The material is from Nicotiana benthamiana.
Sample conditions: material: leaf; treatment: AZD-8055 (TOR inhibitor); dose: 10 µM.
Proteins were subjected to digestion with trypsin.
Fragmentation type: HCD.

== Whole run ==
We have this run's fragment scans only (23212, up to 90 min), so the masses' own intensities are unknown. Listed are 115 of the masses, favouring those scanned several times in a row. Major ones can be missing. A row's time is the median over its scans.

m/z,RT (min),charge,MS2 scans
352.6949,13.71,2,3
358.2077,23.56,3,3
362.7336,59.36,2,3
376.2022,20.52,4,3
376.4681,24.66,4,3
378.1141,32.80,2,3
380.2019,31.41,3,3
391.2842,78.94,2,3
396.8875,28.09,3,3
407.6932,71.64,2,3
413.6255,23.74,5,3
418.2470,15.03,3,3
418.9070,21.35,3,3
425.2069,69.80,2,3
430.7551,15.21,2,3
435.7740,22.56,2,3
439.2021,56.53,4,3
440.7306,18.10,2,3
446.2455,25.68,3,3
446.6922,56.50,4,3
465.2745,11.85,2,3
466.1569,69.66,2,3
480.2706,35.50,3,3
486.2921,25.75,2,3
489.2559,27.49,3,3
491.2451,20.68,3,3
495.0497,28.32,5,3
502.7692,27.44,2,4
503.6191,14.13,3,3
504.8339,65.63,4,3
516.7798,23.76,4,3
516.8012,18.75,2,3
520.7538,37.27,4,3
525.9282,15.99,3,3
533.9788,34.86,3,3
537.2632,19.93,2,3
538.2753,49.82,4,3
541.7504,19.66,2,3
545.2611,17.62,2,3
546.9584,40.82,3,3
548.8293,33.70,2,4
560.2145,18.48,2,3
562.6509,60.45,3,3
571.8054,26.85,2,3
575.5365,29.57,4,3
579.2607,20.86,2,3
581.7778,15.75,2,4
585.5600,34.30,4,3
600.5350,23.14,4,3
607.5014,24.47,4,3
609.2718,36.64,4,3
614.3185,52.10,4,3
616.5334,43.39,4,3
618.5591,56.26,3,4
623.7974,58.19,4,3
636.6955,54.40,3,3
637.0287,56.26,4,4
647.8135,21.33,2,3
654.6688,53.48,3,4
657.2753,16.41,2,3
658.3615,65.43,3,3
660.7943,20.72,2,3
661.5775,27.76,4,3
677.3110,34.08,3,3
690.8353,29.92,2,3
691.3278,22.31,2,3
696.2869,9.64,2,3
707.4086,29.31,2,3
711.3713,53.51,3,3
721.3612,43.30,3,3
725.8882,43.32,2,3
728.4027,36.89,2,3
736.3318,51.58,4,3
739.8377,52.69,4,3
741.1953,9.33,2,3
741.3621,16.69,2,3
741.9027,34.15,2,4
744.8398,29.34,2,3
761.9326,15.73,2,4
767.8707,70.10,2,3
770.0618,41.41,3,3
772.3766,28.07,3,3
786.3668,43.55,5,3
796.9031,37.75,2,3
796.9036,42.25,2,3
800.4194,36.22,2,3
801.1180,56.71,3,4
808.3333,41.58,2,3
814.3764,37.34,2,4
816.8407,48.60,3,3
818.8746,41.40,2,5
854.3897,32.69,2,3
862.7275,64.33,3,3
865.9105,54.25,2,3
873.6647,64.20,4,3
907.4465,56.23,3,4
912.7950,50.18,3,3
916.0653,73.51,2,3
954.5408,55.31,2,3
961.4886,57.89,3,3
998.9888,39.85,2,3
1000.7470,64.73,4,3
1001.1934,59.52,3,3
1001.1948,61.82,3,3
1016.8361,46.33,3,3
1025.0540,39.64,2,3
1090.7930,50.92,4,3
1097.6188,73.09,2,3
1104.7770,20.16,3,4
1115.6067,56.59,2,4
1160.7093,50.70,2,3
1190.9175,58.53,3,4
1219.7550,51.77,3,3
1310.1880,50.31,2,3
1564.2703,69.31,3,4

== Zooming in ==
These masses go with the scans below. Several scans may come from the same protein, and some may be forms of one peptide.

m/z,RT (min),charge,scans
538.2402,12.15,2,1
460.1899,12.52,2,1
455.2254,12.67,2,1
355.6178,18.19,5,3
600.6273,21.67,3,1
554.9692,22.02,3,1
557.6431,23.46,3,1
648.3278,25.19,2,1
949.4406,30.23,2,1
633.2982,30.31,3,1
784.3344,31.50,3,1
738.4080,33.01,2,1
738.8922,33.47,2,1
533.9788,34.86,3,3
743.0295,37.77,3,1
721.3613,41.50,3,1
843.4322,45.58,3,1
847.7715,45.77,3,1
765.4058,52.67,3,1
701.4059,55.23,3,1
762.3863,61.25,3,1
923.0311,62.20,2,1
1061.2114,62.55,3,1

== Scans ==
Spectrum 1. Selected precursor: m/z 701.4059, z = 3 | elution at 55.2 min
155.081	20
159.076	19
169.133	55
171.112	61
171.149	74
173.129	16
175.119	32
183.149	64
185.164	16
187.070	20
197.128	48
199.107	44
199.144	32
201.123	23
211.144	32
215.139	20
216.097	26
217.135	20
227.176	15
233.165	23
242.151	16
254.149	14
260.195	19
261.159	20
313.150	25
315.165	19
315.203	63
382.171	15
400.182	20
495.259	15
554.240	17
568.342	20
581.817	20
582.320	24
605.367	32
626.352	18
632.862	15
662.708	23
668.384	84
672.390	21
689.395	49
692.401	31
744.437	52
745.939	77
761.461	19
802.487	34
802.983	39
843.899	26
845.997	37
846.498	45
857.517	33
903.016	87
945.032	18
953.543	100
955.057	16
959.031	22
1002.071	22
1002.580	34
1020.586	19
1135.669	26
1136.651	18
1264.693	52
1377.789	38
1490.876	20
Rank 1: VPTNSLLIENFLRPFTLK, 0.99
Marked peaks: {"953.543": "y16++", "903.016": "y15++", "668.384": "y17+++", "745.939": "y12++", "171.112": "internal PT-CO", "169.133": "a2", "1264.693": "y10", "744.437": "y6-NH3", "689.395": "y11++", "197.128": "b2", "846.498": "y14++ isotope", "199.107": "internal PT", "802.983": "y13++ isotope", "1377.789": "y11", "845.997": "y14++", "1002.580": "y17++ isotope", "802.487": "y13++", "857.517": "y7-NH3", "605.367": "y5", "1135.669": "y9", "216.097": "internal TN", "313.150": "internal PTN", "201.123": "internal SL", "233.165": "internal FL-CO", "1002.071": "y17++", "215.139": "internal TL", "568.342": "y9++", "1490.876": "y12", "400.182": "internal PTNS", "261.159": "internal FL", "315.165": "internal NSL", "761.461": "y6", "260.195": "y2", "945.032": "y16-NH3++", "626.352": "internal PTNSLL", "173.129": "internal SL-CO", "632.862": "y10++", "227.176": "internal LL"}

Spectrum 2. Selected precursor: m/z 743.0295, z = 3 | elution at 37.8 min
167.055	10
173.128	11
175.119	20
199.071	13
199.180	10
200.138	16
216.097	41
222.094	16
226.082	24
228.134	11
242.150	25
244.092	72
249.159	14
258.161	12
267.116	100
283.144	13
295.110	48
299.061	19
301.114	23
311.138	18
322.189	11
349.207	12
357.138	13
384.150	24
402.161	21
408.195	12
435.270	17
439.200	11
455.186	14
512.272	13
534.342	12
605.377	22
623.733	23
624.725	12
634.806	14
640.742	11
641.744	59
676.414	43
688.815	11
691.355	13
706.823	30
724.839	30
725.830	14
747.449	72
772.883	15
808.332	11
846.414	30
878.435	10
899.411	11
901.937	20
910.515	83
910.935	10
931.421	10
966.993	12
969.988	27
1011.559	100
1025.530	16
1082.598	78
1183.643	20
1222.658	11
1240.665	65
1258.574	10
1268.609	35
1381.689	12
Rank 1: MYLQFYINENGDKVYTTK, 0.99
Marked peaks: {"267.116": "a2", "295.110": "b2", "1268.609": "y11", "846.414": "y14++", "301.114": "internal ENG", "901.937": "y15-NH3++", "1025.530": "y9", "772.883": "y13++", "634.806": "y11++", "512.272": "y4", "691.355": "y12++", "349.207": "y3", "966.993": "y16++", "1381.689": "y12", "408.195": "b3", "439.200": "internal QFY", "931.421": "b15-NH3++"}

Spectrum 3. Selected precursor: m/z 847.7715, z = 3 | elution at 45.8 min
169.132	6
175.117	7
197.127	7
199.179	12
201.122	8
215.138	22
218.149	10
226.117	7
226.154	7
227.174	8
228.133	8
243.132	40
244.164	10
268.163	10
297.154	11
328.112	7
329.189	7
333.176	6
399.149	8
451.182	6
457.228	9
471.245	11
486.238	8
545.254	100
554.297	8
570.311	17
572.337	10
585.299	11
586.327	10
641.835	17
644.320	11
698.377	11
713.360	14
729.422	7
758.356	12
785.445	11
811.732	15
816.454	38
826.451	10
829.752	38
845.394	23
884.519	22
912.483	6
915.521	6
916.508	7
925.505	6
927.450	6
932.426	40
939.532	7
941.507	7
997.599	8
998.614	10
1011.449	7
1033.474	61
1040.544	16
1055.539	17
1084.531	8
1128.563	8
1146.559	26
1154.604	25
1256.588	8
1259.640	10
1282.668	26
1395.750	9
Rank 1: not identified

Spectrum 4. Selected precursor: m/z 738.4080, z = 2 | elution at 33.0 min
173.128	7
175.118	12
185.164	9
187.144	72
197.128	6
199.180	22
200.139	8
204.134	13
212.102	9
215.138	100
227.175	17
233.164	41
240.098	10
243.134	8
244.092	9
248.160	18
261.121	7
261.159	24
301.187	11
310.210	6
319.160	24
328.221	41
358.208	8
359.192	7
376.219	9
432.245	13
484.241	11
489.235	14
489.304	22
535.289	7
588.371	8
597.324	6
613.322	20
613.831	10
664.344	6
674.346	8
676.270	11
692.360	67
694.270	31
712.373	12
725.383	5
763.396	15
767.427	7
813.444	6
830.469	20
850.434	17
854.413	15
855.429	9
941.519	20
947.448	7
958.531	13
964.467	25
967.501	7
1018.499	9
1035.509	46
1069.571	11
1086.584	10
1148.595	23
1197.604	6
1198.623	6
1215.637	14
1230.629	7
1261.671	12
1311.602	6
Rank 1: TIILANSAPYIN(+0.98)GK, 0.99
Marked peaks: {"215.138": "b2", "187.144": "a2", "692.360": "y6", "1035.509": "y10", "328.221": "b3", "964.467": "y9", "319.160": "y3", "1148.595": "y11", "199.180": "internal II-CO", "850.434": "y8", "227.175": "internal II", "763.396": "y7", "489.235": "internal PYIN(+0.98)", "432.245": "y4", "204.134": "y2", "1261.671": "y12", "261.121": "internal PY", "767.427": "b8-NH3", "947.448": "y9-NH3", "197.128": "b2-H2O", "310.210": "b3-H2O"}

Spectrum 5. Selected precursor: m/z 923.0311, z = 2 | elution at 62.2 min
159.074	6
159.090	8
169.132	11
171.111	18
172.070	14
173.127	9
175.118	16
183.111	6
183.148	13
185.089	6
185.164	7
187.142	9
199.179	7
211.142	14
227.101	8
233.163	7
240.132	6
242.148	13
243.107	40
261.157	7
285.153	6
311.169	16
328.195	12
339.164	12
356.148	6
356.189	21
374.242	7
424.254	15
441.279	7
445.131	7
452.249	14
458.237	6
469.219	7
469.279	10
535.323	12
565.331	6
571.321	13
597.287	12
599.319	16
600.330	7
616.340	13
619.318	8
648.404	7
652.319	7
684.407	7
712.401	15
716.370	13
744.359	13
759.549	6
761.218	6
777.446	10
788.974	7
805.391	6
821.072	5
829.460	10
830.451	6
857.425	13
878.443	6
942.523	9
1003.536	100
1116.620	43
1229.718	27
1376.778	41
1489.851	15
Rank 1: GNALLFLIPEELQFLK, 0.98
Marked peaks: {"1003.536": "y8", "1116.620": "y9", "1376.778": "y11", "243.107": "b3", "1229.718": "y10", "356.189": "b4", "599.319": "b6-NH3", "712.401": "b7-NH3", "1489.851": "y12", "211.142": "internal IP", "452.249": "b5-NH3", "172.070": "b2", "183.148": "internal IP-CO", "242.148": "internal LQ", "616.340": "b6", "597.287": "internal PEELQ", "328.195": "a4", "339.164": "b4-NH3", "535.323": "y4", "777.446": "y6", "469.279": "b5", "227.101": "internal PE", "374.242": "internal LLF", "233.163": "internal LF-CO", "261.157": "internal LF", "648.404": "y5", "441.279": "a5"}

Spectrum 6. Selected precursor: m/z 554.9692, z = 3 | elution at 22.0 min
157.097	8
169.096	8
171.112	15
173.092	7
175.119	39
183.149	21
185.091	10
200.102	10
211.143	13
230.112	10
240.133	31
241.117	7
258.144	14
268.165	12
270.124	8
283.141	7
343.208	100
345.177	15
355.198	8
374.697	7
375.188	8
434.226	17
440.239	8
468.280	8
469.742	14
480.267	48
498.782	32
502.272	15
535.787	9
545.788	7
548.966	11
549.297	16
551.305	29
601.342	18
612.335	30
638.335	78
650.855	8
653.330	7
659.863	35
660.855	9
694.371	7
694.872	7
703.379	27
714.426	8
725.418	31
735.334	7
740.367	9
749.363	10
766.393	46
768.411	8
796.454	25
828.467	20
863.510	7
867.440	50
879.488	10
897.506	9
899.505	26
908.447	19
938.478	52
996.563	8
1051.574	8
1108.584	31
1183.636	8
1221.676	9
Rank 1: KESPLGLATQSAHPAR, 0.99
Marked peaks: {"343.208": "y3", "638.335": "y6", "938.478": "y9", "867.440": "y8", "480.267": "y4", "766.393": "y7", "175.119": "y1", "659.863": "y13++", "725.418": "b7", "240.133": "b2-H2O", "1108.584": "y11", "612.335": "b6", "551.305": "y5", "703.379": "y14++", "796.454": "b8", "183.149": "internal PL-CO", "434.226": "y8++", "549.297": "prec-NH3+++", "345.177": "b3", "171.112": "internal LG", "469.742": "y9++", "258.144": "b2", "211.143": "internal PL", "268.165": "internal PLG", "548.966": "prec-H2O+++", "230.112": "internal TQ", "879.488": "b9-H2O", "749.363": "y7-NH3", "185.091": "internal SP", "1221.676": "y12", "897.506": "b9", "375.188": "y7-NH3++", "650.855": "y13-H2O++", "169.096": "internal PA", "157.097": "internal SP-CO", "1183.636": "b12", "355.198": "internal SPLG", "545.788": "y11-H2O++", "374.697": "y7-H2O++", "694.872": "y14-NH3++", "241.117": "b2-NH3", "173.092": "b3++", "694.371": "y14-H2O++"}

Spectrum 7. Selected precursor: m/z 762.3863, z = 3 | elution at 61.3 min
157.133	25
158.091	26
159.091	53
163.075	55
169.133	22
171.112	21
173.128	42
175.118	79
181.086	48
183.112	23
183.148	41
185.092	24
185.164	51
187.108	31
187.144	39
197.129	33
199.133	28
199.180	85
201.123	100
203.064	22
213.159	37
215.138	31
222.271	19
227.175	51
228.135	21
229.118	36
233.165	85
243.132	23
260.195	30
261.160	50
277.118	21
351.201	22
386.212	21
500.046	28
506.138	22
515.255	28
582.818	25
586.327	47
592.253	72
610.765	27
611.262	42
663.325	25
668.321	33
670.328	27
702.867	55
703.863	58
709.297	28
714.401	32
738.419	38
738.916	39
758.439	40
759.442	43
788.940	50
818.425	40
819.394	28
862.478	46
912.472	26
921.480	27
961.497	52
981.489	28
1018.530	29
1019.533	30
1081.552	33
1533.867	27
Rank 1: not identified

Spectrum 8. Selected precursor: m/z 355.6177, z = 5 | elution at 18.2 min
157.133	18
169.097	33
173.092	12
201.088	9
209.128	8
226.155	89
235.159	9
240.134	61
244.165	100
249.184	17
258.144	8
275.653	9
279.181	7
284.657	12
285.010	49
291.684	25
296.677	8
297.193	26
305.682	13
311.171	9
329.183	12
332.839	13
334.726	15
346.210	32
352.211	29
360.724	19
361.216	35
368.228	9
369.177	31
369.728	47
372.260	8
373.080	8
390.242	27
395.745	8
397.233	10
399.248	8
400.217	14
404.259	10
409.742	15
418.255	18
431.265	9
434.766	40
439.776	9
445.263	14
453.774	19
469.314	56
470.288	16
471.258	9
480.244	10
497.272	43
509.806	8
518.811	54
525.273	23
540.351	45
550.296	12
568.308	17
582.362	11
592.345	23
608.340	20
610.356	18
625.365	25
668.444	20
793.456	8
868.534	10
Rank 1: no confident match

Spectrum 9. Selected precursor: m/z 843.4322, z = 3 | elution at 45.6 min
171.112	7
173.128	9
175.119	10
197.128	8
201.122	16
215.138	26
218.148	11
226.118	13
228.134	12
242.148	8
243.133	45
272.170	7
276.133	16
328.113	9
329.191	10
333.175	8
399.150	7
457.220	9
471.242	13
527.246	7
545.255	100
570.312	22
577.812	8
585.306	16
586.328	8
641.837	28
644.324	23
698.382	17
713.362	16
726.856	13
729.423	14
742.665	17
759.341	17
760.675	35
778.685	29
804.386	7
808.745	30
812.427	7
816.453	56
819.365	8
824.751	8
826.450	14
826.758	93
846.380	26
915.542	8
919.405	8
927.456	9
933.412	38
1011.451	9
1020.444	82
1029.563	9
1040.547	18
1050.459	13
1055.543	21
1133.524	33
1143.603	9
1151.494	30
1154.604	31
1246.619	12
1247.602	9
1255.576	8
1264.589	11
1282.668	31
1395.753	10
Rank 1: LELDVKPEMVQLLSSSDVPDDAK, 0.99
Marked peaks: {"545.255": "y5", "1020.444": "y10", "243.133": "b2", "933.412": "y9", "1133.524": "y11", "1282.668": "b11", "1154.604": "b10", "641.837": "b11++", "846.380": "y8", "215.138": "a2", "644.324": "y6", "570.312": "b5", "1055.543": "b9", "759.341": "y7", "698.382": "b12++", "201.122": "y2-NH3", "471.242": "b4", "1246.619": "y12", "228.134": "internal VQ", "218.148": "y2", "1395.753": "b12", "328.113": "internal PDD", "242.148": "internal QL", "333.175": "y3", "197.128": "internal VP", "577.812": "b10++", "399.150": "internal PDDA", "527.246": "y5-H2O"}
Likely interfering peptide: FRPSSAYDSPFLTTNAGGPVYNNVSSLTVGPR/4 at m/z 843.67, with y1 175.119, y2 272.170, y3 329.191, y7 729.423, y8 816.453, b9 1011.451, y10 1029.563, y11 1143.603, b11 1255.576

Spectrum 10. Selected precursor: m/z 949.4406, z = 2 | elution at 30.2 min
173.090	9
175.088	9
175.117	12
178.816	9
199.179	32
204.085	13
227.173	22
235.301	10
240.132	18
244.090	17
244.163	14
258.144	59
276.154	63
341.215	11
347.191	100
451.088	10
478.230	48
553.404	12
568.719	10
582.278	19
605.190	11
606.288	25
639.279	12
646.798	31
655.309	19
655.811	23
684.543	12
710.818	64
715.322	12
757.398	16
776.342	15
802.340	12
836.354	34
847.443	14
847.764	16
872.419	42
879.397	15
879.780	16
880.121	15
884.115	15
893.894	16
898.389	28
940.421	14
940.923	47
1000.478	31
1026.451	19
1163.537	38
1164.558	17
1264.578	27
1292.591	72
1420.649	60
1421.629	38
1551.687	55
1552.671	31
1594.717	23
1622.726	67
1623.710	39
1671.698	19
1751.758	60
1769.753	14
Rank 1: ILNEMRDQYEQMAEK, 0.99
Marked peaks: {"347.191": "y3", "1292.591": "b10", "1622.726": "b13", "710.818": "b11++", "276.154": "y2", "1420.649": "b11", "1751.758": "b14", "258.144": "y2-H2O", "1551.687": "b12", "478.230": "y4", "940.923": "prec-NH3++", "872.419": "b7", "1163.537": "b9", "836.354": "y13++", "199.179": "a2", "646.798": "b10++", "1000.478": "b8", "898.389": "y7", "606.288": "y5", "1594.717": "a13", "227.173": "b2", "1671.698": "y13", "1026.451": "y8", "582.278": "b9++", "244.090": "internal NE", "757.398": "b6", "776.342": "b12++", "940.421": "prec-H2O++", "341.215": "b3"}

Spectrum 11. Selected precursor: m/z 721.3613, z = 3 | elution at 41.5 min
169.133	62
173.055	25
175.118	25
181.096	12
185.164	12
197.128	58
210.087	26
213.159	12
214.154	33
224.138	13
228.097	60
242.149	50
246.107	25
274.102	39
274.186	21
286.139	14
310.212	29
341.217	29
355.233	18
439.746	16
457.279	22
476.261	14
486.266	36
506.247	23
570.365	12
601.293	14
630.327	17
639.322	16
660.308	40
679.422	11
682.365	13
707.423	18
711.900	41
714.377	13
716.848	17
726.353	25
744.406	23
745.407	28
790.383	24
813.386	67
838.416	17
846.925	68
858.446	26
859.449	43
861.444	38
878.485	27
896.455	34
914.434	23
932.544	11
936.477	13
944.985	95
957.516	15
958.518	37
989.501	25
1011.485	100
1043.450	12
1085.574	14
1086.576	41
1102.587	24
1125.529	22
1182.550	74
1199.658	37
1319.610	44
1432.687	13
Rank 1: unknown

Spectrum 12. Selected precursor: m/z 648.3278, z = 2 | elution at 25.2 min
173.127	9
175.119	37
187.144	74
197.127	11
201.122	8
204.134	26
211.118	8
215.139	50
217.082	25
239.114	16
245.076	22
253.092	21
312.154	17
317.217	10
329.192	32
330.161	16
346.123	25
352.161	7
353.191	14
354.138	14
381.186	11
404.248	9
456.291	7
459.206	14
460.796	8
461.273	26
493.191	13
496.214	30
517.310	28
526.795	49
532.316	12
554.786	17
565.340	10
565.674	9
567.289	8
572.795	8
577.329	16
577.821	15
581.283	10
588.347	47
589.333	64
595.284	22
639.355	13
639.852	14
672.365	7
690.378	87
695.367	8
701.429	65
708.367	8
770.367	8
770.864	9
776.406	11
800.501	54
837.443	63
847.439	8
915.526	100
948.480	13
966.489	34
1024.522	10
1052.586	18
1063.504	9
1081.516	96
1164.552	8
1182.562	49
Rank 1: ITDEFTGAGSIGK, 0.99
Marked peaks: {"1081.516": "y11", "690.378": "y8", "187.144": "a2", "589.333": "y7", "837.443": "y9", "215.139": "b2", "1182.562": "y12", "966.489": "y10", "461.273": "y5", "204.134": "y2", "217.082": "internal TD", "346.123": "internal TDE", "245.076": "internal DE", "312.154": "b3-H2O", "330.161": "b3", "459.206": "b4", "948.480": "y10-H2O", "493.191": "internal TDEF", "532.316": "y6", "197.127": "b2-H2O", "317.217": "y3", "404.248": "y4", "173.127": "internal SI-CO", "1063.504": "y11-H2O", "201.122": "internal SI", "1164.552": "y12-H2O", "672.365": "y8-H2O"}

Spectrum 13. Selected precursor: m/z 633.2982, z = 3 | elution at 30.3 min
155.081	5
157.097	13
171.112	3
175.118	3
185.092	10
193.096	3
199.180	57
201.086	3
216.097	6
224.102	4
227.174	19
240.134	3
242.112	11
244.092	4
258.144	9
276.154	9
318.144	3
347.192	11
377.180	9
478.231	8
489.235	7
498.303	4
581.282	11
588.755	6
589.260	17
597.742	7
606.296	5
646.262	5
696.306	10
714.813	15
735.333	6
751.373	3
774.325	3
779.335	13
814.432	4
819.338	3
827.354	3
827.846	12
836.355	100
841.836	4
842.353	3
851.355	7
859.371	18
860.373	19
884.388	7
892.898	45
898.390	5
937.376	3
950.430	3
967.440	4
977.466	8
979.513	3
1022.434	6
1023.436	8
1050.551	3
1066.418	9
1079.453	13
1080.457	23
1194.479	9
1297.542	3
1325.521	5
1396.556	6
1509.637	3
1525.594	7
The same neutral mass as scan 10, at another charge and at about the same time. The peaks in common include scan 10's b2, y2, y3, y4, y5, y7 and y13++.
Rank 1: ILNEMRDQYEQMAEK, 0.99
Marked peaks: {"836.355": "y13++", "199.180": "a2", "892.898": "y14++", "227.174": "b2", "589.260": "y5-NH3", "714.813": "y11++", "779.335": "y12++", "827.846": "y13-NH3++", "347.192": "y3", "258.144": "y2-H2O", "276.154": "y2", "478.231": "y4", "884.388": "y14-NH3++", "216.097": "internal NE-CO", "735.333": "y6", "898.390": "y7", "606.296": "y5", "244.092": "internal NE", "827.354": "y13-H2O++", "201.086": "internal AE"}

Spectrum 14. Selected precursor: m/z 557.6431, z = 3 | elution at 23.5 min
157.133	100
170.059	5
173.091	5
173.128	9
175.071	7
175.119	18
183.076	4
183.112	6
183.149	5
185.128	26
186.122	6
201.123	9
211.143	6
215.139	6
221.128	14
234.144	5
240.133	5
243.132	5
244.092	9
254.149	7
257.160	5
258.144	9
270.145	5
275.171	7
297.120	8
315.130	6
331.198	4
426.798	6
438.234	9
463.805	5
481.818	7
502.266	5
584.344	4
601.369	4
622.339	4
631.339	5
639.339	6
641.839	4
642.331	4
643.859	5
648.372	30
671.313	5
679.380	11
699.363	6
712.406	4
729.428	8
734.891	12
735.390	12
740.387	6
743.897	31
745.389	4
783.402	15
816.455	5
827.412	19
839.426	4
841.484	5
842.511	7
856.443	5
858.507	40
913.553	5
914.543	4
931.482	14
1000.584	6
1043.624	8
Rank 1: AIEANEGKPLPLYQK, 0.99
Marked peaks: {"157.133": "a2", "858.507": "y7", "743.897": "y13++", "648.372": "y5", "185.128": "b2", "735.390": "y13-NH3++", "734.891": "y13-H2O++", "679.380": "y12++", "438.234": "y3", "244.092": "internal NE", "258.144": "y2-NH3", "297.120": "internal EAN-H2O", "1043.624": "y9", "275.171": "y2", "315.130": "internal EAN", "186.122": "internal GK", "215.139": "internal IE-CO", "211.143": "internal PL", "243.132": "internal IE", "841.484": "y7-NH3", "257.160": "y2-H2O", "631.339": "y5-NH3", "183.149": "internal PL-CO", "643.859": "y11++", "502.266": "internal PLYQ", "712.406": "internal PLPLYQ", "584.344": "internal PLPLY"}

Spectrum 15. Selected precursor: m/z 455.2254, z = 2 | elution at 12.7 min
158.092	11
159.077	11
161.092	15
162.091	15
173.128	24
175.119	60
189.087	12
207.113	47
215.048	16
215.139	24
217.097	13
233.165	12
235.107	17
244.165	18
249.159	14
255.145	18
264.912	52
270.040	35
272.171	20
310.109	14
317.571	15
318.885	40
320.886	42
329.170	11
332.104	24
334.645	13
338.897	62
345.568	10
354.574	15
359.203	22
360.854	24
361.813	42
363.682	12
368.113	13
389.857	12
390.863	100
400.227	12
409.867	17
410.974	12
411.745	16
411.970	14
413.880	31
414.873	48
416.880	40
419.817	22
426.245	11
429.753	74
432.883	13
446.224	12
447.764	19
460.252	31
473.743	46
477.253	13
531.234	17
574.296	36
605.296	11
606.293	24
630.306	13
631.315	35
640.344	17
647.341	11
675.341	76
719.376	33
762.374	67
Rank 1: FSTNTSPR, 0.99
Marked peaks: {"675.341": "y6", "762.374": "y7", "175.119": "y1", "207.113": "a2", "574.296": "y5", "460.252": "y4", "359.203": "y3", "272.171": "y2", "255.145": "y2-NH3", "235.107": "b2", "217.097": "b2-H2O", "158.092": "y1-NH3", "329.170": "y6-H2O++"}

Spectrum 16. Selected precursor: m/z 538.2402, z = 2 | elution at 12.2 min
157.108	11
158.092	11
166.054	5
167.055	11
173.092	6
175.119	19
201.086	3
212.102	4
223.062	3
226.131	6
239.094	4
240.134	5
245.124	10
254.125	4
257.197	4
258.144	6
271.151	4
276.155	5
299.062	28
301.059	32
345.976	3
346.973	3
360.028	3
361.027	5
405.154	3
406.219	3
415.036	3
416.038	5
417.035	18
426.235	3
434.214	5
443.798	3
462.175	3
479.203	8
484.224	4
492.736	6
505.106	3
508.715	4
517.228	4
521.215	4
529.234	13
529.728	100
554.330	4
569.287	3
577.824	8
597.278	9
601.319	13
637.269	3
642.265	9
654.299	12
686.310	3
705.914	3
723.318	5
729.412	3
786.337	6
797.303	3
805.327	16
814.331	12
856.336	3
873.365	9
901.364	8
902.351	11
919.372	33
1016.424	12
Rank 1: RNYYGC(+57.02)SR, 0.99
Marked peaks: {"529.728": "prec-NH3++", "919.372": "y7", "175.119": "y1", "805.327": "y6", "529.234": "prec-H2O++", "654.299": "b5", "814.331": "b6", "158.092": "y1-NH3", "157.108": "y1-H2O", "902.351": "y7-NH3", "245.124": "y2-NH3", "597.278": "b4", "642.265": "y5", "873.365": "a7", "479.203": "y4", "901.364": "b7", "786.337": "a6", "434.214": "b3", "271.151": "b2", "254.125": "b2-NH3", "569.287": "a4", "405.154": "y3-NH3", "462.175": "y4-NH3", "406.219": "a3", "637.269": "b5-NH3", "797.303": "b6-NH3"}

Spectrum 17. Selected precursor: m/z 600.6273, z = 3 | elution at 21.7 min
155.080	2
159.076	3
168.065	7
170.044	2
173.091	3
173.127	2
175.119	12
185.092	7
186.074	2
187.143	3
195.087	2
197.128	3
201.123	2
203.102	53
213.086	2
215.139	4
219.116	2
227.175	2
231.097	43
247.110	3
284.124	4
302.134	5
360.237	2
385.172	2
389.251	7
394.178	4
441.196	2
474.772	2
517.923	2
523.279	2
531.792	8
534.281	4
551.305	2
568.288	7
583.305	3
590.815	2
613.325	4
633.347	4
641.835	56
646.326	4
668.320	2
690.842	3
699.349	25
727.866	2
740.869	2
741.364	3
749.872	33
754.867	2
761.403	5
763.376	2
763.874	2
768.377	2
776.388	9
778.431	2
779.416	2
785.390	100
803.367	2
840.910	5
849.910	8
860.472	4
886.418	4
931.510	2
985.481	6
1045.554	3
Rank 1: TEATDGYNAVQVGYRR, 0.99
Marked peaks: {"785.390": "y14++", "641.835": "y11++", "203.102": "a2", "231.097": "b2", "749.872": "y13++", "699.349": "y12++", "175.119": "y1", "776.388": "y14-H2O++", "849.910": "y15++", "531.792": "y9++", "761.403": "y6-NH3", "840.910": "y15-H2O++", "302.134": "b3", "534.281": "y4-NH3", "613.325": "y10++", "284.124": "b3-H2O", "860.472": "y7-NH3", "633.347": "y5-NH3", "1045.554": "y9-NH3", "741.364": "y13-NH3++", "173.091": "internal AT", "740.869": "y13-H2O++", "931.510": "y8-NH3", "213.086": "b2-H2O", "474.772": "y8++", "551.305": "y4", "778.431": "y6", "385.172": "b4-H2O", "155.080": "internal AT-H2O", "523.279": "y9-NH3++"}

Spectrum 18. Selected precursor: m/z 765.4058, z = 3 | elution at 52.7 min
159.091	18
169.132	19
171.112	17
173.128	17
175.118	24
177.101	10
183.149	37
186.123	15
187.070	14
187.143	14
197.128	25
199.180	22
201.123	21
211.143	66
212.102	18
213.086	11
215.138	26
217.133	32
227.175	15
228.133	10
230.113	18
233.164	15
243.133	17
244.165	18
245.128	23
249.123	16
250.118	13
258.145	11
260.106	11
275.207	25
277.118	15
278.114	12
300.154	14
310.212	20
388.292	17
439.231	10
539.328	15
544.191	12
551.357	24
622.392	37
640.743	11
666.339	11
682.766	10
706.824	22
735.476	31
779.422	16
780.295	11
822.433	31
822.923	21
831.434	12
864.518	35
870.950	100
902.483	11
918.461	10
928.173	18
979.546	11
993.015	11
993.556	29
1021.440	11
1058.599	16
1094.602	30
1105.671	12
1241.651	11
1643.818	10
Rank 1: IPVPFPPPAHDFTVLAGDLYK, 0.90
Marked peaks: {"870.950": "y16++", "211.143": "b2", "183.149": "a2", "822.433": "y15++", "310.212": "b3", "779.422": "y7", "1241.651": "y11", "993.015": "b19++", "666.339": "y6", "979.546": "y9", "1643.818": "y15", "439.231": "internal PFPP"}
Likely interfering peptide: ADLEM(+15.99)QIENLKEELAYLKK/3 at m/z 765.40, with b2 187.070, y2 275.207, b3 300.154, y3 388.292, y5 622.392, y6 735.476, y7 864.518, y8 993.556

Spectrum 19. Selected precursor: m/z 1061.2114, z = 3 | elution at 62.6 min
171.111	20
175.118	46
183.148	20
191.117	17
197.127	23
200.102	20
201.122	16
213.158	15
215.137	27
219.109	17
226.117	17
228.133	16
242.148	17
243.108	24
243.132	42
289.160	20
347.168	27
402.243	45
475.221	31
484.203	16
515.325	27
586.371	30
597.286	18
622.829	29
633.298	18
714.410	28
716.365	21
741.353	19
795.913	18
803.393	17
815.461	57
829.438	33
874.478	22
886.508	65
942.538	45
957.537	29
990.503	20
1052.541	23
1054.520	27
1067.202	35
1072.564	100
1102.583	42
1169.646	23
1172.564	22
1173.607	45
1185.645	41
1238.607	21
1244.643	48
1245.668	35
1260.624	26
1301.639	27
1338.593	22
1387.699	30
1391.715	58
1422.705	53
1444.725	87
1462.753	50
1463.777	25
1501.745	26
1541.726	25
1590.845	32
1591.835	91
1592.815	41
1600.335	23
Rank 1: LELAQYREVAAFAQFGSDLDAATQALLNR, 0.99
Marked peaks: {"1072.564": "y10", "1444.725": "y14", "886.508": "y8", "1391.715": "b12", "815.461": "y7", "1462.753": "b13", "1244.643": "b11", "175.118": "y1", "402.243": "y3", "1173.607": "b10", "1102.583": "b9", "243.132": "b2", "1185.645": "y11", "1590.845": "b14", "586.371": "y5", "1387.699": "y13", "957.537": "y9", "622.829": "b11++", "714.410": "y6", "515.325": "y4", "215.137": "a2", "347.168": "internal FAQ", "874.478": "b7", "200.102": "internal AQ", "171.111": "internal VA", "289.160": "y2", "795.913": "b14++", "219.109": "internal AF", "191.117": "internal AF-CO", "242.148": "internal VAA", "228.133": "internal LN"}

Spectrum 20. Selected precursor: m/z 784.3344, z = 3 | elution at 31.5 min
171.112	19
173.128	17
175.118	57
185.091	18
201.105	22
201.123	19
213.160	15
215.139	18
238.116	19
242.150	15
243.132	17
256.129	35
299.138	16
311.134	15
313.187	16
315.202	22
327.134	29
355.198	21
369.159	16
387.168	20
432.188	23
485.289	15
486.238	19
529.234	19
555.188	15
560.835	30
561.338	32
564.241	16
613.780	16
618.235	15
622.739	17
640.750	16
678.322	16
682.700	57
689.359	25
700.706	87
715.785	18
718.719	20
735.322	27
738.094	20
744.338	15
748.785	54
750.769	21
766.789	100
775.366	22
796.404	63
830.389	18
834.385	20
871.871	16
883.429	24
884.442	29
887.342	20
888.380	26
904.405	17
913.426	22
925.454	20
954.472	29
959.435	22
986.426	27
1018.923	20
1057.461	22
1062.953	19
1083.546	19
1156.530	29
Rank 1: unknown

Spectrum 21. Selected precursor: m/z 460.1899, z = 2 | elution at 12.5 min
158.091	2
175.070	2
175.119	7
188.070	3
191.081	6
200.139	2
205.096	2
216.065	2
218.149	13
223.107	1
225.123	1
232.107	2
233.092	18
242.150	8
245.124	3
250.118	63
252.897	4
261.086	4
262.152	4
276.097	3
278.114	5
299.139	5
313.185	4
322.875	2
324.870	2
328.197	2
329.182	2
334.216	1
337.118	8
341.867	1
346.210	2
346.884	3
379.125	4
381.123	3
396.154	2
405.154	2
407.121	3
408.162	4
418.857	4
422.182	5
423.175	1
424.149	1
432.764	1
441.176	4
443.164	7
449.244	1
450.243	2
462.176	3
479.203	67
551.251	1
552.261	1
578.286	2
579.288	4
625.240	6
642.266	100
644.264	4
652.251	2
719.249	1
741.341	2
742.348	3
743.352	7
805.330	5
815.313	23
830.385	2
Against scan 16, this peptide measures about 156.10 Da lighter. Shared peaks include scan 16's y1, y4, y5 and y6. Shifted by that mass: that scan's b3 to 278.114 (b2 here), b4 to 441.176 (b3 here).
Rank 1: NYYGC(+57.02)SR, 0.99
Marked peaks: {"642.266": "y5", "479.203": "y4", "250.118": "a2", "175.119": "y1", "625.240": "y5-NH3", "278.114": "b2", "805.330": "y6", "422.182": "y3", "262.152": "y2", "261.086": "b2-NH3", "441.176": "b3", "245.124": "y2-NH3", "462.176": "y4-NH3", "381.123": "internal YGC(+57.02)", "405.154": "y3-NH3", "158.091": "y1-NH3", "424.149": "b3-NH3"}

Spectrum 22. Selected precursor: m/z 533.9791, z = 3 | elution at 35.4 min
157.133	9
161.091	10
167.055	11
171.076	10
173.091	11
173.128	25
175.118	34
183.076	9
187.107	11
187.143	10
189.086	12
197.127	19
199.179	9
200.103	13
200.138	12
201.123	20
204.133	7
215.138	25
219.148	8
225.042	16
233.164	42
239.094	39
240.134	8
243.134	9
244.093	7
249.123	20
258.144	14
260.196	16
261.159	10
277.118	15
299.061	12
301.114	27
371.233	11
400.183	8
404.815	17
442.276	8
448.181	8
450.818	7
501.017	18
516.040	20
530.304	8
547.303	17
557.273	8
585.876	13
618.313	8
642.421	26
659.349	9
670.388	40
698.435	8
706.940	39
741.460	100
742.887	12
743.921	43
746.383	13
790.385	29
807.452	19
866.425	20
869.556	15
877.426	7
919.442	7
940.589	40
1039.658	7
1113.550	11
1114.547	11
Rank 1: IFGDQVAKPGSIIVR, 0.99
Marked peaks: {"741.460": "y7", "743.921": "y14++", "233.164": "a2", "940.589": "y9", "670.388": "y13++", "175.118": "y1", "301.114": "internal GDQ", "869.556": "y8", "258.144": "internal GSI", "371.233": "y7++", "261.159": "b2", "240.134": "internal GSI-H2O", "448.181": "internal FGDQ", "400.183": "internal GDQV", "1039.658": "y10"}

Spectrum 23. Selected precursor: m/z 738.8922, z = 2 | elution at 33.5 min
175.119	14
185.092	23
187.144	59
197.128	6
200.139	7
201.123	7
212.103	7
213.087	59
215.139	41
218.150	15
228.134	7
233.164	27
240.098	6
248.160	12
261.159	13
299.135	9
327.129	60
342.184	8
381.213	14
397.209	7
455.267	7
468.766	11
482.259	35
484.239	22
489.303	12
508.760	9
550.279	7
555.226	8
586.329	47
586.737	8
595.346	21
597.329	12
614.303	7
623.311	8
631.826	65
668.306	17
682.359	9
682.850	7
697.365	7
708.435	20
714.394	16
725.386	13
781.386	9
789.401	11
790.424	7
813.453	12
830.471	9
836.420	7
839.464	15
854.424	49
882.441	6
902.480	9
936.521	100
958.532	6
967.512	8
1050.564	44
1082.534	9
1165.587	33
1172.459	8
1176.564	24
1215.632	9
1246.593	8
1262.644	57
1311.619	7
Rank 1: ITPDNPMLITYAK, 0.75
Marked peaks: {"936.521": "y8", "631.826": "y11++", "327.129": "internal PDN", "187.144": "a2", "213.087": "internal PD", "1262.644": "y11", "1050.564": "y9", "215.139": "b2", "482.259": "y4", "1165.587": "y10", "185.092": "internal PD-CO", "595.346": "y5", "708.435": "y6", "668.306": "internal PDNPML", "839.464": "y7", "218.150": "y2", "381.213": "y3", "468.766": "y8++", "682.359": "y12++", "623.311": "y11-NH3++", "555.226": "internal PDNPM", "342.184": "internal PML", "455.267": "internal PMLI", "212.103": "internal NP", "200.139": "y2-H2O", "201.123": "y2-NH3", "197.128": "b2-H2O", "882.441": "b8"}

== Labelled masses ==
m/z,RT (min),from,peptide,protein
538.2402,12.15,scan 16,RNYYGC(+57.02)SR,Glycine-rich protein-like (A0A1S3ZWU9)
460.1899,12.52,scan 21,NYYGC(+57.02)SR,Glycine-rich protein-like (A0A1S3ZWU9)
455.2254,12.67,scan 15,FSTNTSPR,glutamate synthase (ferredoxin) (A0A1U7Y601)
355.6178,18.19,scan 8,unlabelled,-
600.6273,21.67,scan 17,TEATDGYNAVQVGYRR,RPL3
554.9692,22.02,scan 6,KESPLGLATQSAHPAR,a variant or close relative of Nucleolar protein 10 (A0A1U7Y8R8)
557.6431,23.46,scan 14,AIEANEGKPLPLYQK,Mitochondrial dicarboxylate/tricarboxylate transporter DTC-like (A0A1U7Y3P2)
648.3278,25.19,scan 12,ITDEFTGAGSIGK,ATP synthase subunit beta (A0A1U7W1V5)
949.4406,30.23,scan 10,ILNEMRDQYEQMAEK,"KRT16 of Homo sapiens (or a close relative), a contaminant"
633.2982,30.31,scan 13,ILNEMRDQYEQMAEK,"KRT16 of Homo sapiens (or a close relative), a contaminant"
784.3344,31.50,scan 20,unlabelled,-
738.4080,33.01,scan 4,TIILANSAPYIN(+0.98)GK,L-ascorbate oxidase homolog (A0A1U7X7F1)
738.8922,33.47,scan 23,ITPDNPMLITYAK (uncertain),-
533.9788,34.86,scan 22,IFGDQVAKPGSIIVR,RPL27
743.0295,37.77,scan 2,MYLQFYINENGDKVYTTK,Nucleolar protein 10 (A0A1U7Y8R8)
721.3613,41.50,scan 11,unlabelled,-
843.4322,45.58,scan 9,LELDVKPEMVQLLSSSDVPDDAK,Uncharacterized protein LOC104239460 isoform X1 (A0A1U7XZI6)
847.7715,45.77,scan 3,unlabelled,-
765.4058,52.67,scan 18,IPVPFPPPAHDFTVLAGDLYK,L-ascorbate oxidase homolog (A0A1U7X7F1)
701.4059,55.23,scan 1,VPTNSLLIENFLRPFTLK,Uncharacterized protein LOC104239460 isoform X1 (A0A1U7XZI6)
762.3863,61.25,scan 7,unlabelled,-
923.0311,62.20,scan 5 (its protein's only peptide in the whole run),GNALLFLIPEELQFLK,ATP-dependent RNA helicase (A0A1U7UV10) (rests on one peptide)
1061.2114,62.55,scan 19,LELAQYREVAAFAQFGSDLDAATQALLNR,atp1

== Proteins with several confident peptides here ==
- Scans 1 and 9: 2 peptides of Uncharacterized protein LOC104239460 isoform X1 (LOC104239460, A0A1U7XZI6, Nicotiana sylvestris). These scans cover residues 410-432 and 627-644 of its 809 residues.
- Scans 2 and 6: 2 peptides of Nucleolar protein 10 (LOC104246397, A0A1U7Y8R8, Nicotiana sylvestris) or of its close relatives.
- Scans 4 and 18: 2 peptides of L-ascorbate oxidase homolog (LOC104231506, A0A1U7X7F1, Nicotiana sylvestris). These scans cover residues 152-172 and 352-365 of its 544 residues.
- Scans 16 and 21: 2 peptides of Glycine-rich protein-like (LOC107791294, A0A1S3ZWU9, Nicotiana tabacum). These scans cover residues 111-118 of its 137 residues.